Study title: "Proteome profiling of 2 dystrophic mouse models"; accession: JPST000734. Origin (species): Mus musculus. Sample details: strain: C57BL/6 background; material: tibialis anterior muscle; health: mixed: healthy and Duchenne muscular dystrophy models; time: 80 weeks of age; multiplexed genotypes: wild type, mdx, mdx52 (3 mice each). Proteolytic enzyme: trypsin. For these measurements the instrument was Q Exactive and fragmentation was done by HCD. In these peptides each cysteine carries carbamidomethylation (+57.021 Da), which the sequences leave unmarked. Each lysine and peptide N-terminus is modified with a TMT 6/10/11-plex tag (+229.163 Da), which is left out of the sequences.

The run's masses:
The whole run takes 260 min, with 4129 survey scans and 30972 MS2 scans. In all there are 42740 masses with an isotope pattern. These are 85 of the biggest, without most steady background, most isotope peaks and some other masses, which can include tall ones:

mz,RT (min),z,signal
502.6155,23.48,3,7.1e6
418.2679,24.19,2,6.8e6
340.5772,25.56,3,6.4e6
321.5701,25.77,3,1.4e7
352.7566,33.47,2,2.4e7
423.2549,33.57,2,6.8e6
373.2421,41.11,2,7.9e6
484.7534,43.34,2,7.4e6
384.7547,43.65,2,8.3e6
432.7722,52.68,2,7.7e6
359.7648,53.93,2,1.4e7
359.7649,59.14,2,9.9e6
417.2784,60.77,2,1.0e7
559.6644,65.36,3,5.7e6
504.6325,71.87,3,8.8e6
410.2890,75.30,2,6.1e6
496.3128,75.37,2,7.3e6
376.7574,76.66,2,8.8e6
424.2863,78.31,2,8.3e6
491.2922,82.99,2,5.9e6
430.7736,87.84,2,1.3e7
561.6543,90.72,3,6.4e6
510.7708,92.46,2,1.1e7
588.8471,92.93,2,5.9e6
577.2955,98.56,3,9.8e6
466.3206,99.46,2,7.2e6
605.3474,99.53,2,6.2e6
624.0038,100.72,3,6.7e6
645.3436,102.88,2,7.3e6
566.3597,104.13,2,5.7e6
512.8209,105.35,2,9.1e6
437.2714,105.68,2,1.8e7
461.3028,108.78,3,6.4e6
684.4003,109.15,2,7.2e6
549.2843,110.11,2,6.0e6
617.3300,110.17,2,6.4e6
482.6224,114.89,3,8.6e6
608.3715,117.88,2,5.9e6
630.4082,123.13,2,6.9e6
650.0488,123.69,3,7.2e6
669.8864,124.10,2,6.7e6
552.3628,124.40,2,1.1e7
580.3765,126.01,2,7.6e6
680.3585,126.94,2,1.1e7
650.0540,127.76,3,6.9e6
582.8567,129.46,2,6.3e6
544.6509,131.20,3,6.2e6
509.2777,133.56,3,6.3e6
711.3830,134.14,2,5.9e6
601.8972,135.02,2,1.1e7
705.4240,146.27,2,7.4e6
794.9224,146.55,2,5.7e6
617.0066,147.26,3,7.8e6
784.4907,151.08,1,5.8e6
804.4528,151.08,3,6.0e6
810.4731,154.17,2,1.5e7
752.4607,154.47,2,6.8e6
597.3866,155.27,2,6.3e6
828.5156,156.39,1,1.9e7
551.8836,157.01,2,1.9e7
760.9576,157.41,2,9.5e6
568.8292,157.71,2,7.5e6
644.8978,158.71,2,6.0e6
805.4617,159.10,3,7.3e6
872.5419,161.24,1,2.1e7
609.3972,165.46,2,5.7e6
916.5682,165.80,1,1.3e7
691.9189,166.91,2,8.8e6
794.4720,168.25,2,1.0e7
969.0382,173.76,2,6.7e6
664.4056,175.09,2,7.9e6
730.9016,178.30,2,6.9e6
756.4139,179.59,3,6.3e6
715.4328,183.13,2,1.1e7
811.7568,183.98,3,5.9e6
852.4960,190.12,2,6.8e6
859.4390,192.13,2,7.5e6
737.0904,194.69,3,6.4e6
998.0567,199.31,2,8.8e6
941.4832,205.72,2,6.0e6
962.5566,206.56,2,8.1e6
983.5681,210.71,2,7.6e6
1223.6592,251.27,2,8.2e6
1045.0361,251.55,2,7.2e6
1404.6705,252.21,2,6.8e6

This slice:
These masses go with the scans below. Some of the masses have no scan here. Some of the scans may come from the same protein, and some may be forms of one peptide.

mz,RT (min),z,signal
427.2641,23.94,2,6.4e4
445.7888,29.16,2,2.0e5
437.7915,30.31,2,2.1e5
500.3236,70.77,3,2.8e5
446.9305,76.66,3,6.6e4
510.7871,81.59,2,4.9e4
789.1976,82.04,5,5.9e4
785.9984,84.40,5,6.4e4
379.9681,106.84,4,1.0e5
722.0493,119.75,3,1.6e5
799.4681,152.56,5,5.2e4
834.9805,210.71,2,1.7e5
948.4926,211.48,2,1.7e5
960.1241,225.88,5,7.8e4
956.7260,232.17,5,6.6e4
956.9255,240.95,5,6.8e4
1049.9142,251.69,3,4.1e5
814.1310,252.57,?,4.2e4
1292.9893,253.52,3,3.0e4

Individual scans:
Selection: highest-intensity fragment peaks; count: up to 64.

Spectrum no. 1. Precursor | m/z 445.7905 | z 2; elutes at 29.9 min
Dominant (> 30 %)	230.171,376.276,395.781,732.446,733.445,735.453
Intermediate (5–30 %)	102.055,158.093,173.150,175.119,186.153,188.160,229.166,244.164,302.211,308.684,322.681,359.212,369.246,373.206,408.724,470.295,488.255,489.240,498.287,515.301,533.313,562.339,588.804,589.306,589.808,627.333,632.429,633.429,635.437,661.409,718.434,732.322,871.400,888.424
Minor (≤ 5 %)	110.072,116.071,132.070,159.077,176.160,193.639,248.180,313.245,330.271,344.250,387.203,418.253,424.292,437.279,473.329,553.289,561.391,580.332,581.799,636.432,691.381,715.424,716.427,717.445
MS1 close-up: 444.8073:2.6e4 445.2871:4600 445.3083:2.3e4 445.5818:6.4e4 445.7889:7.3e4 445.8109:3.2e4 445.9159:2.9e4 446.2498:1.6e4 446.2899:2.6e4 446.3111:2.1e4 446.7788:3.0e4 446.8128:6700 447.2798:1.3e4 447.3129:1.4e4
Matches: unknown

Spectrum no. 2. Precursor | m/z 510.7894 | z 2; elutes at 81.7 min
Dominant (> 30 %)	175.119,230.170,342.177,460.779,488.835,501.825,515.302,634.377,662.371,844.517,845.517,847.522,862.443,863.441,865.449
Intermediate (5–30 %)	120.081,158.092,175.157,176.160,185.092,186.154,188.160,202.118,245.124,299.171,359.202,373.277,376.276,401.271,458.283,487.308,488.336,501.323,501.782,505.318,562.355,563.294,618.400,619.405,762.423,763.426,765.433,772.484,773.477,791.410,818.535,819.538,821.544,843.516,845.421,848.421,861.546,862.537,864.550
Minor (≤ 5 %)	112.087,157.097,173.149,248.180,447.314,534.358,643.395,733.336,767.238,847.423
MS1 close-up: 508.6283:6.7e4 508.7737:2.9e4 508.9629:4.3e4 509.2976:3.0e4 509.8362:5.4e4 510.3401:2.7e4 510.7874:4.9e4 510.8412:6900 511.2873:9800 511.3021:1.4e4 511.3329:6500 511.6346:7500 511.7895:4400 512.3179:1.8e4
Matches: {"EVM[+15.9949]GALR": "very likely, 90%"}
Source protein: Olfactory receptor 2V1 (Or2v1, Q8VGD6)
Fragment ions:
ion	m/z
immonium R-NH3	112.087
y1-NH3	158.092
y1	175.119
cleaved tag	230.170
b1	359.202
b2	458.283
parent-H2O^2	501.782
y5	563.294
y6	662.371

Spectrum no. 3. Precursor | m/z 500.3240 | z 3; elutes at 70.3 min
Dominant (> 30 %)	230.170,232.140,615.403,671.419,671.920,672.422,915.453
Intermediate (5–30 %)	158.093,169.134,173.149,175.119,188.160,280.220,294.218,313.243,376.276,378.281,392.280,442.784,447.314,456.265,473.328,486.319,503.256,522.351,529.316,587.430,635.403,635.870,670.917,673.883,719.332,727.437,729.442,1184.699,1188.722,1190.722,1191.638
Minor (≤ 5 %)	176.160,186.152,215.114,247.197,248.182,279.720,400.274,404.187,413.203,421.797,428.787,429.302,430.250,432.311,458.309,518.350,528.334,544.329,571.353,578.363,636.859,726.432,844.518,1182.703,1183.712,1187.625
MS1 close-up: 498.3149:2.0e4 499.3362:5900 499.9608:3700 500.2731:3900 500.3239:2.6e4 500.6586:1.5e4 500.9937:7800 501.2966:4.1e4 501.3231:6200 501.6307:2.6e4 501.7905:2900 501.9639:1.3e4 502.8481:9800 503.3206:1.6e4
Matches: {"PEAKPAAK": "very likely, 90%"}
Fragment ions:
ion	m/z
cleaved tag	230.170
y1	376.276
y2-H2O	429.302
b4^2	442.784
y2	447.314
b2	456.265
y3	518.350
y6^2	522.351
y7-NH3^2	578.363
y4	615.403

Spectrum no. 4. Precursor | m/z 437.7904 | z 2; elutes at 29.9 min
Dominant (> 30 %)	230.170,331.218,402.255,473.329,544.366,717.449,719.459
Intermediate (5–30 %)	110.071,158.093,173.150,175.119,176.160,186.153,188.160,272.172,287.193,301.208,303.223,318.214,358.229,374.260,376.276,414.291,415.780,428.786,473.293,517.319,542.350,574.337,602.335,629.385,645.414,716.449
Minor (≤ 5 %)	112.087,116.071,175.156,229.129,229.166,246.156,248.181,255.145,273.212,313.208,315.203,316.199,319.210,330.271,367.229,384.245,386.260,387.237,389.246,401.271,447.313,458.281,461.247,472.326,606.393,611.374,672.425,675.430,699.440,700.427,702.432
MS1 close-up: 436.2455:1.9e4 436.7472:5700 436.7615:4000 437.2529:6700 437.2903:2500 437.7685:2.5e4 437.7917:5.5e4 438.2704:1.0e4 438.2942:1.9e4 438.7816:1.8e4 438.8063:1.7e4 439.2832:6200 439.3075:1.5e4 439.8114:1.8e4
Matches: no confident match

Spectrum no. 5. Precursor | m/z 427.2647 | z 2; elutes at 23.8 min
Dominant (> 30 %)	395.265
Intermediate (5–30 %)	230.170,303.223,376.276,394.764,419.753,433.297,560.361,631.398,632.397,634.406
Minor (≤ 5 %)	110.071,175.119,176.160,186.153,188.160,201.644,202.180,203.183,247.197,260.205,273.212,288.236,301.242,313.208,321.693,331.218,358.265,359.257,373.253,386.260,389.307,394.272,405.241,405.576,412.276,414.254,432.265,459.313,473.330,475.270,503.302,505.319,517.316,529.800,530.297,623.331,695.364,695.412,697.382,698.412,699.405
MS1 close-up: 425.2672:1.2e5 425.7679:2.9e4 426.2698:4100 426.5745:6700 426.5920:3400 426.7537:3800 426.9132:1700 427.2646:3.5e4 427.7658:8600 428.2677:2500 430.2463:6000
Matches: unidentified

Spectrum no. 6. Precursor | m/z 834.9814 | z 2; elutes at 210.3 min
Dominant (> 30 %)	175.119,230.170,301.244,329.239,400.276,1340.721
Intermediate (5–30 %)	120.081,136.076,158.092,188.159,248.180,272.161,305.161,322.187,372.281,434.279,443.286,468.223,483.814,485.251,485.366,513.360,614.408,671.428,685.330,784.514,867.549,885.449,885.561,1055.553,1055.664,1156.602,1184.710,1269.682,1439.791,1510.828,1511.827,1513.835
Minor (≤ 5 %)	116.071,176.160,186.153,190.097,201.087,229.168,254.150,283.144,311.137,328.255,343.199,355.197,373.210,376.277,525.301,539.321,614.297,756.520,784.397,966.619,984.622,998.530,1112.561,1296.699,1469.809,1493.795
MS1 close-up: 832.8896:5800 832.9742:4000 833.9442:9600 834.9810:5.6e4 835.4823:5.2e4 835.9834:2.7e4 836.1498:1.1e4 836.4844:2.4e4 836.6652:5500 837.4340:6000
Matches: {"VALTGLTVAEYFR": "near certain, 99%"}
Source protein: ATP synthase F(1) complex catalytic subunit beta, mitochondrial (Atp5f1b, P56480)
Fragment ions:
ion	m/z
immonium F	120.081
immonium Y	136.076
y1-NH3	158.092
y1	175.119
int(AE)	201.087
cleaved tag	230.170
int(LTG-H2O)	254.150
int(LTG)	272.161
int(YF-CO)	283.144
a1	301.244
y2-NH3	305.161
int(YF)	311.137
y2	322.187
b1	329.239
int(ALTG)	343.199
a2	372.281
int(TGLT)	373.210
b2	400.276
y3-NH3	468.223
y3	485.251
a3	485.366
b3	513.360
y4	614.297
b4	614.408
b5	671.428
y5	685.330
a6	756.520
y6	784.397
b6	784.514
b7-H2O	867.549
y7	885.449
b7	885.561
b8-H2O	966.619
b8	984.622
y8	998.530
y9	1055.553
b9	1055.664
y10	1156.602
b10	1184.710
y11	1269.682
y12	1340.721

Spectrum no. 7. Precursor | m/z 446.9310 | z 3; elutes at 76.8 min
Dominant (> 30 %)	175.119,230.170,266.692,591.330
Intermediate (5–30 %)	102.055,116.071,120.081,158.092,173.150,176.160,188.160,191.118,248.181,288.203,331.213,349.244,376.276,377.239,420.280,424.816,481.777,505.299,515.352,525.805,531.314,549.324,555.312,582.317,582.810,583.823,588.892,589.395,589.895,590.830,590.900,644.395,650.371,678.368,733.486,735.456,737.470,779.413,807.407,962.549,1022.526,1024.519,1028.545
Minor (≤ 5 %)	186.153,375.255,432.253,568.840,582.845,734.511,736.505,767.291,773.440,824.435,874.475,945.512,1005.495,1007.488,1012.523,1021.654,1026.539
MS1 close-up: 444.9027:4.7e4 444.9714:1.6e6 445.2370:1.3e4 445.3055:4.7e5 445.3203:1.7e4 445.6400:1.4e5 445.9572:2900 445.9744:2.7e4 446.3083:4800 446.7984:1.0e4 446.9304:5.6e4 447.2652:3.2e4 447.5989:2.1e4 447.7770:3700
Matches: {"FATEEKR": "very likely, 85%"}
Fragment ions:
ion	m/z
immonium E	102.055
immonium F	120.081
y1-NH3	158.092
y1	175.119
cleaved tag	230.170
y2^2	266.692
y3^2	331.213
a1	349.244
b1	377.239
a2	420.280
y6^2	481.777
y2-NH3	515.352
b3-H2O	531.314
b3	549.324
y3-NH3	644.395
a4	650.371
b4	678.368
y4-NH3	773.440
a5	779.413
b5	807.407
y5-NH3	874.475
y6-NH3	945.512
y6	962.549

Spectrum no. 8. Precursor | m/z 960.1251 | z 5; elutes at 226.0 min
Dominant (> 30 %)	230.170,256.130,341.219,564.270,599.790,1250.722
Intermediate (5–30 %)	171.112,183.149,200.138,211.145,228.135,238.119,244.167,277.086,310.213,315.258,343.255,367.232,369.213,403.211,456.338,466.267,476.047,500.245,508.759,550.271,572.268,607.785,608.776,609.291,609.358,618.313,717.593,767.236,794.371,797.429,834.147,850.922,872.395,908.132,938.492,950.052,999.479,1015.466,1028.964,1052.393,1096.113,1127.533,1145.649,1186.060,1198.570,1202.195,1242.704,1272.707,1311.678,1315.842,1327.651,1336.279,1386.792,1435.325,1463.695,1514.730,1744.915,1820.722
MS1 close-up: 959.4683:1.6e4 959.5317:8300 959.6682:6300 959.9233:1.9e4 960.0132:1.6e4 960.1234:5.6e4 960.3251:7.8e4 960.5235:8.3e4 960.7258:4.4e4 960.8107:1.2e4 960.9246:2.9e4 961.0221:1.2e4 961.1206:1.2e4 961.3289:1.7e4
Matches: {"HLEGMSDQAIM[+15.9949]ELNLPTGIPIVYELDQNLKPTKPMR isolated at M+1": "likely, 80%"}
Source protein: Phosphoglycerate mutase 2 (Pgam2, O70250), if the peptide is right
Fragment ions:
ion	m/z
int(GI)	171.112
int(LP-CO)	183.149
int(LN-CO)	200.138
int(LP)	211.145
int(LN)	228.135
cleaved tag	230.170
int(PTG-H2O)	238.119
int(PTG)	256.130
int(M[+15.9949]E)	277.086
int(PIV)	310.213
int(LNL)	341.219
b1	367.232
int(LPTG)	369.213
y3	403.211
int(PTGIP)	466.267
b7^2	500.245
b8^2	564.270
b9^2	599.790
b3	609.358
b12^2	794.371
b5	797.429
y17^3	834.147
b13^2	850.922
y12^2	950.052
b7	999.479
y14^2	1096.113
b8	1127.533
y15^2	1145.649
b9	1198.570
y16^2	1202.195
y17^2	1250.722
b10	1311.678
y7	1315.842

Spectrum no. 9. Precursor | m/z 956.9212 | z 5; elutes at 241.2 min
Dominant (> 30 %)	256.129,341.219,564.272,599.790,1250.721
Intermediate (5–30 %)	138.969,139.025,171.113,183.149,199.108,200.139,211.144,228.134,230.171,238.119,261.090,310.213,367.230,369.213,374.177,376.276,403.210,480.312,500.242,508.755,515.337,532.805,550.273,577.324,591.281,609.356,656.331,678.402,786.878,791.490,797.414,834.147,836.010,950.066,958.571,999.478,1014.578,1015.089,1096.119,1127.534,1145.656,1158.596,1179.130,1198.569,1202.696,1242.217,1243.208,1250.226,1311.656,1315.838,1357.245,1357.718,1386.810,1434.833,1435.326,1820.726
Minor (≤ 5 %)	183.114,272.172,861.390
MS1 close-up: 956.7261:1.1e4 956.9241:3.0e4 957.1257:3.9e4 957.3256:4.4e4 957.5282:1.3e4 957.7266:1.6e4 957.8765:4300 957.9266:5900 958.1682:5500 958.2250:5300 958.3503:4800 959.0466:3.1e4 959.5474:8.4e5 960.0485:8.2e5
Matches: {"HLEGMSDQAIMELNLPTGIPIVYELDQNLKPTKPMR isolated at M+1": "toss-up, 50%", "HLEGMSDQAIMELN[+0.9840]LPTGIPIVYELDQNLKPTKPMR": "long shot, 30%"}
Source protein: Phosphoglycerate mutase 2 (Pgam2, O70250)
Fragment ions for the first candidate:
ion	m/z
int(GI)	171.113
int(LP-CO)	183.149
int(PT)	199.108
int(LN-CO)	200.139
int(LP)	211.144
int(LN)	228.134
cleaved tag	230.171
int(PTG-H2O)	238.119
int(PTG)	256.129
int(ME)	261.090
int(PIV)	310.213
int(LNL)	341.219
b1	367.230
int(LPTG)	369.213
int(IME)	374.177
y3	403.210
b2	480.312
b7^2	500.242
b8^2	564.272
b9-NH3^2	591.281
b9^2	599.790
b3	609.356
b10^2	656.331
b5	797.414
y17^3	834.147
y10^2	836.010
y12^2	950.066
y6	958.571
b7	999.478
y13^2	1014.578
y13^2 iso1	1015.089
y14^2	1096.119
b8	1127.534
y15^2	1145.656
b9	1198.569
y17-NH3^2	1242.217
y17^2	1250.721
b10	1311.656
y7	1315.838
y21^2	1434.833
y21^2 iso1	1435.326

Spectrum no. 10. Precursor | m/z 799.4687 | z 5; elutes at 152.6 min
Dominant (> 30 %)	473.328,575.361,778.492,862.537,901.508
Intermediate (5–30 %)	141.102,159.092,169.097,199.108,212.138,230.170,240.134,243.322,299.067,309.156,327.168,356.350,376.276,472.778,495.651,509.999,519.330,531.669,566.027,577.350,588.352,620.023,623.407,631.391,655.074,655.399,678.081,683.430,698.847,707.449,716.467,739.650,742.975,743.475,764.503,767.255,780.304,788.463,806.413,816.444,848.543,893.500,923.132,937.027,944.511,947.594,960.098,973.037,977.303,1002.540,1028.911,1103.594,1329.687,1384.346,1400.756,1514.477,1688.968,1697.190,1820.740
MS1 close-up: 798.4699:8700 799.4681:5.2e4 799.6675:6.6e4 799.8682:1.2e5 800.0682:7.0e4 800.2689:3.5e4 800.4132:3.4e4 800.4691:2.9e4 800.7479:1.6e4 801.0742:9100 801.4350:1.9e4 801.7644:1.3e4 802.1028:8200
Matches: {"KETAKPAAAPAPAASAAPEPLKDSAFDPK": "near certain, 99%"}
Source protein: Myosin, light polypeptide 4 (Myl4, D6RFU4)
Fragment ions:
ion	m/z
int(PA-CO)	141.102
int(PA)	169.097
cleaved tag	230.170
int(PAA)	240.134
int(PAAS)	327.168
y1	376.276
y2	473.328
b8^3	495.651
b9^3	519.330
b11^3	575.361
y3	588.352
b5^2	623.407
b13^3	631.391
b14^3	655.074
b14^3 iso1	655.399
int(PLKD)	683.430
b7^2	707.449
b2	716.467
b8^2	742.975
b8^2 iso1	743.475
b9^2	778.492
y10^2	788.463
b11^2	862.537
y6	893.500
y12^2	901.508
y13^2	937.027

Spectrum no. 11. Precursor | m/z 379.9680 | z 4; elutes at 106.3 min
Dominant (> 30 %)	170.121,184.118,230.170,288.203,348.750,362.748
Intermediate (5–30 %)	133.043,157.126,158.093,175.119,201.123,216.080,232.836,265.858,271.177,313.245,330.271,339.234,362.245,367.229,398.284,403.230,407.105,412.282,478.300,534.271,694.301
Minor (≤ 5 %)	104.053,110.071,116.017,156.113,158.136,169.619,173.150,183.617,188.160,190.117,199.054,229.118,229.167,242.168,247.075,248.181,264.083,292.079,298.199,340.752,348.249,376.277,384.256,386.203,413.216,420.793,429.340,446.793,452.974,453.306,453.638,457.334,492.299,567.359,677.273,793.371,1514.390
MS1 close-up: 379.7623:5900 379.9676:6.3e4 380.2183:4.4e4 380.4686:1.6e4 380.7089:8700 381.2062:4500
Matches: {"HKVCMDLR": "near certain, 99%"}
Source protein: Troponin I, fast skeletal muscle (Tnni2, P13412)
Fragment ions:
ion	m/z
immonium M	104.053
immonium H	110.071
immonium C(cam)	133.043
y1-NH3	158.093
y1	175.119
b1^2	184.118
int(DL-CO)	201.123
int(DL)	229.118
cleaved tag	230.170
b2^3	242.168
int(MD)	247.075
int(CM-CO)	264.083
y2-NH3	271.177
y2	288.203
int(CM)	292.079
a1	339.234
b2^2	362.748
b1	367.229
y3-NH3	386.203
y3	403.230
int(CMD)	407.105
b3^2	412.282
int(KV-CO)	429.340
int(KV)	457.334
b4^2	492.299
y4	534.271
y5-NH3	677.273
y5	694.301
y6	793.371

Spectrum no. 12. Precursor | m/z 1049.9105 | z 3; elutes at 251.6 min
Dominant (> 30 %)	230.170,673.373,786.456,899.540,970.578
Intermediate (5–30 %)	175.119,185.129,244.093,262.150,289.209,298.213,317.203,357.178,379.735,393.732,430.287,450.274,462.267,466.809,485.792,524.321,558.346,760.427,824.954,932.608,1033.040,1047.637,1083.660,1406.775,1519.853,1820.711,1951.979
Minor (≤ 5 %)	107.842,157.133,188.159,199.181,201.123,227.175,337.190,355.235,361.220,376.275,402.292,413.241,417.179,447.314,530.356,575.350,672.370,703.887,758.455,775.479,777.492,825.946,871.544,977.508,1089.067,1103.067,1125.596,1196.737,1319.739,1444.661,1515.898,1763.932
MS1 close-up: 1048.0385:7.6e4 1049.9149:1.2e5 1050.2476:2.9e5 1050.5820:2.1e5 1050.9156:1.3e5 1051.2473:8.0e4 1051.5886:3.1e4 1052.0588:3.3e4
Matches: {"SLQDIIAILGMDELSE[+14.0157]EDKLTVSR": "toss-up, 45%", "SLQDIIAILGMDELSEE[+14.0157]DKLTVSR": "toss-up, 45%"}
Source protein: ATP synthase F(1) complex catalytic subunit beta, mitochondrial (Atp5f1b, P56480)
Fragment ions for the first candidate:
ion	m/z
int(IA-CO)	157.133
y1	175.119
int(IA)	185.129
int(II-CO)	199.181
int(LS)	201.123
int(II)	227.175
cleaved tag	230.170
int(QD)	244.093
y2	262.150
a1	289.209
int(IIA)	298.213
b1	317.203
int(AILG)	355.235
int(LQD)	357.178
y3	361.220
a2	402.292
int(DIIA)	413.241
int(LGMD)	417.179
b2	430.287
y4	462.267
y6^2	466.809
y7^2	524.321
a3	530.356
b3	558.346
y5	575.350
b4	673.373
y10^2	703.887
a5	758.455
y11^2	760.427
b5	786.456
y12^2	824.954
a6	871.544
b6	899.540
y6	932.608
b7	970.578
y16^2	1033.040
y7	1047.637
b8	1083.660
b9	1196.737
y9	1319.739
y10	1406.775
y11	1519.853
y13	1763.932
y15	1951.979

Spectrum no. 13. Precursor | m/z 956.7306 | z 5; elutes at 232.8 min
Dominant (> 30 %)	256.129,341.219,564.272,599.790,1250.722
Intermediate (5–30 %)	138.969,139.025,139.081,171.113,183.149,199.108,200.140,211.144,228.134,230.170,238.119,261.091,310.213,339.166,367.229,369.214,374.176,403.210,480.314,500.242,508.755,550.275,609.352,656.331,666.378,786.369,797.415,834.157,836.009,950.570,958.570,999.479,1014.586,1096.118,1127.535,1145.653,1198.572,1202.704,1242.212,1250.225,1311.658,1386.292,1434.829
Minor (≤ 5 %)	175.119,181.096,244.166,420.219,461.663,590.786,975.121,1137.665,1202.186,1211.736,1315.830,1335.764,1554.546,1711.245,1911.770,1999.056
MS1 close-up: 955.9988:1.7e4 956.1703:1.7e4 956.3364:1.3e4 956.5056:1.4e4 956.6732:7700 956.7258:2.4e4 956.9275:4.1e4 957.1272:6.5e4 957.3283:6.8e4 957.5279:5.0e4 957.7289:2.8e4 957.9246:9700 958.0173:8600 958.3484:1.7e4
Matches: {"HLEGMSDQAIMELNLPTGIPIVYELDQNLKPTKPMR": "very likely, 90%"}
Source protein: Phosphoglycerate mutase 2 (Pgam2, O70250)
Fragment ions:
ion	m/z
int(GI)	171.113
y1	175.119
int(PT-H2O)	181.096
int(LP-CO)	183.149
int(PT)	199.108
int(LN-CO)	200.140
int(LP)	211.144
int(LN)	228.134
cleaved tag	230.170
int(PTG-H2O)	238.119
int(PTG)	256.129
int(ME)	261.091
int(PIV)	310.213
int(LNL)	341.219
b1	367.229
int(LPTG)	369.214
int(IME)	374.176
y3	403.210
b2	480.314
b7^2	500.242
b8^2	564.272
b9-H2O^2	590.786
b9^2	599.790
b3	609.352
b10^2	656.331
b4	666.378
b12^2	786.369
b5	797.415
y17^3	834.157
y10^2	836.009
y6	958.570
b7	999.479
y13^2	1014.586
y14^2	1096.118
b8	1127.535
y15^2	1145.653
b9	1198.572
y16^2	1202.186
y16^2 iso1	1202.704
y17-NH3^2	1242.212
y17^2	1250.722
b10	1311.658
y7	1315.830
y19^2	1335.764
y20^2	1386.292
y21^2	1434.829

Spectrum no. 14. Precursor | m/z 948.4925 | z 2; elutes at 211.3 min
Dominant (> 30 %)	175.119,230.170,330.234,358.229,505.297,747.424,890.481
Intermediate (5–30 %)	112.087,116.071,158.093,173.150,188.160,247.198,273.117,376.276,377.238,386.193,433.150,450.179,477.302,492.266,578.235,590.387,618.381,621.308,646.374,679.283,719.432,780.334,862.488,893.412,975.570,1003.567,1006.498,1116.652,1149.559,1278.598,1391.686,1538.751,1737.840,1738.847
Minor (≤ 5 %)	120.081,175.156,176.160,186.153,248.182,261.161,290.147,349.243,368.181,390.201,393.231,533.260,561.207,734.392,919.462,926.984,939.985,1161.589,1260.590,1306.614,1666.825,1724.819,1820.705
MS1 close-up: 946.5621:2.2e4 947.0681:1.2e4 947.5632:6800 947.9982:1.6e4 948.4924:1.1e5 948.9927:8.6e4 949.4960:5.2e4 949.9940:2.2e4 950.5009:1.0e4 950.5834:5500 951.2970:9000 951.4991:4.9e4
Matches: unknown

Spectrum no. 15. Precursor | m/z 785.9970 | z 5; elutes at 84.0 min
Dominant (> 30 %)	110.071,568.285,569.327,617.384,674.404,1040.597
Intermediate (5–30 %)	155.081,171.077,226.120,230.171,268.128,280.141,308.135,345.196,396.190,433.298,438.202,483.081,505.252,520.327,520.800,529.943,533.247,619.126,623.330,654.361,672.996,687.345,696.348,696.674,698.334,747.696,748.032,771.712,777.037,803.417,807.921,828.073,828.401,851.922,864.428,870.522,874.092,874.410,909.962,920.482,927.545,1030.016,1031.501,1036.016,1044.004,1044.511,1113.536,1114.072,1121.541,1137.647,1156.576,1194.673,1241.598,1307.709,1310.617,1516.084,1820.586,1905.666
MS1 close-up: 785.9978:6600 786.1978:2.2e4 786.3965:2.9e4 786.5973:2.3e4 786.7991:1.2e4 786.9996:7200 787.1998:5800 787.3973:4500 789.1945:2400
Matches: not identified

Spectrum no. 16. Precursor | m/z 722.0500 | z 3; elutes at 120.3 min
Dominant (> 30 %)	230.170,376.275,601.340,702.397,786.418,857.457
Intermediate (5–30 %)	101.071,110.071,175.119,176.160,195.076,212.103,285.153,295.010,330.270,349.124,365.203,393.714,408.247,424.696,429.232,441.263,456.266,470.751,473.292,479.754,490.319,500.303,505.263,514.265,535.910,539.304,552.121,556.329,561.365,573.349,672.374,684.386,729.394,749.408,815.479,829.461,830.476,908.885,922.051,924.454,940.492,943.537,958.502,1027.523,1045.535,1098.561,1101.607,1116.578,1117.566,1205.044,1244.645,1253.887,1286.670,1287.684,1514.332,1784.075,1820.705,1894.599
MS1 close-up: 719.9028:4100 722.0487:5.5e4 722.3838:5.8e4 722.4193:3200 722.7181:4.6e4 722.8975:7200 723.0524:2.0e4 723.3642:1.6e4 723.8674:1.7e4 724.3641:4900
Matches: unknown

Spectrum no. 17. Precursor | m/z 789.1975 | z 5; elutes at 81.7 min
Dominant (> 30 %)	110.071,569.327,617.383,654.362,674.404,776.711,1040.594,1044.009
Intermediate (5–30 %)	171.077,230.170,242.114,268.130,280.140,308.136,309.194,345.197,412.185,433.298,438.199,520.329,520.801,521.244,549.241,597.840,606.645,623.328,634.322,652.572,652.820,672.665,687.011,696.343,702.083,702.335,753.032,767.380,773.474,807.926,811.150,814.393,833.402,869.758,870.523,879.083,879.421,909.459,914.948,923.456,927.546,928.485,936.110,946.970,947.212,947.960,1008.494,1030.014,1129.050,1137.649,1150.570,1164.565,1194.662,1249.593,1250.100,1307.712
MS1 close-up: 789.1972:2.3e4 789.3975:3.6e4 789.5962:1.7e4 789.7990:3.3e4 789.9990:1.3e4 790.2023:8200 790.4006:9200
Matches: {"DGSP[+15.9949]GGKGDRGENGSP[+15.9949]GAP[+15.9949]GAP[+15.9949]GHP[+15.9949]GPP[+15.9949]GPVGPSGK": "likely, 65%"}
Source protein: Collagen alpha-1(III) chain (Col3a1, P08121), if the peptide is right
Fragment ions:
ion	m/z
immonium H	110.071
int(P[+15.9949]G)	171.077
cleaved tag	230.170
int(P[+15.9949]GA)	242.114
int(P[+15.9949]GP)	268.130
int(P[+15.9949]GH)	308.136
y4^2	309.194
b1	345.197
int(P[+15.9949]GAP[+15.9949]G)	412.185
y2	433.298
int(P[+15.9949]GPP[+15.9949]G)	438.199
y3	520.329
y9^2	520.801
int(P[+15.9949]GAP[+15.9949]GH)	549.241
y10^2	569.327
y11^2	597.840
y4	617.383
b9^2	623.328
y12^2	654.362
b17^3	672.665
y5	674.404
b18^3	696.343
b20^3	753.032
y6	773.474
b21^3	776.711
y15^2	807.926
b22^3	814.393
b23^3	833.402
y7	870.523
b24^3	879.083
b24^3 iso1	879.421
b15-NH3^2	914.948
b15^2	923.456
y8	927.546
y18^2	928.485
b17^2	1008.494
y9	1040.594
b18^2	1044.009
b20^2	1129.050
y10	1137.649
b21^2	1164.565
y11	1194.662
b23^2	1249.593
b23^2 iso1	1250.100
y12	1307.712

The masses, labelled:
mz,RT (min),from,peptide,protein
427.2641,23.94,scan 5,unknown,-
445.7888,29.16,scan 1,unknown,-
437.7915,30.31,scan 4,unknown,-
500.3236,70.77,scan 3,PEAKPAAK,-
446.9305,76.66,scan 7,FATEEKR,-
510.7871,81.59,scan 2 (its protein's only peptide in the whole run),EVM[+15.9949]GALR,Or2v1 (rests on one peptide)
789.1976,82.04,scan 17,DGSP[+15.9949]GGKGDRGENGSP[+15.9949]GAP[+15.9949]GAP[+15.9949]GHP[+15.9949]GPP[+15.9949]GPVGPSGK (uncertain),"Col3a1, if the peptide is right"
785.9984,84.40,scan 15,unknown,-
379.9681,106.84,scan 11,HKVCMDLR,Tnni2
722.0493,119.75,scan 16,unknown,-
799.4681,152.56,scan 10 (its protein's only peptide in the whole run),KETAKPAAAPAPAASAAPEPLKDSAFDPK,Myl4 (rests on one peptide)
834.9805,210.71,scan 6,VALTGLTVAEYFR,Atp5f1b
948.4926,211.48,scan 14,unknown,-
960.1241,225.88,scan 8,HLEGMSDQAIM[+15.9949]ELNLPTGIPIVYELDQNLKPTKPMR isolated at M+1 (uncertain),"Pgam2, if the peptide is right"
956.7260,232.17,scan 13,HLEGMSDQAIMELNLPTGIPIVYELDQNLKPTKPMR,Pgam2
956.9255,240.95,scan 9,HLEGMSDQAIMELNLPTGIPIVYELDQNLKPTKPMR isolated at M+1 (modification uncertain),Pgam2
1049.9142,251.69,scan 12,SLQDIIAILGMDELSE[+14.0157]EDKLTVSR (site uncertain),Atp5f1b
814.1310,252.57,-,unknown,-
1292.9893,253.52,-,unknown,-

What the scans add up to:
- Scans 6 and 12: 2 peptides of ATP synthase F(1) complex catalytic subunit beta, mitochondrial (Atp5f1b, P56480). These scans cover residues 282-294 and 433-456 of its 529 residues.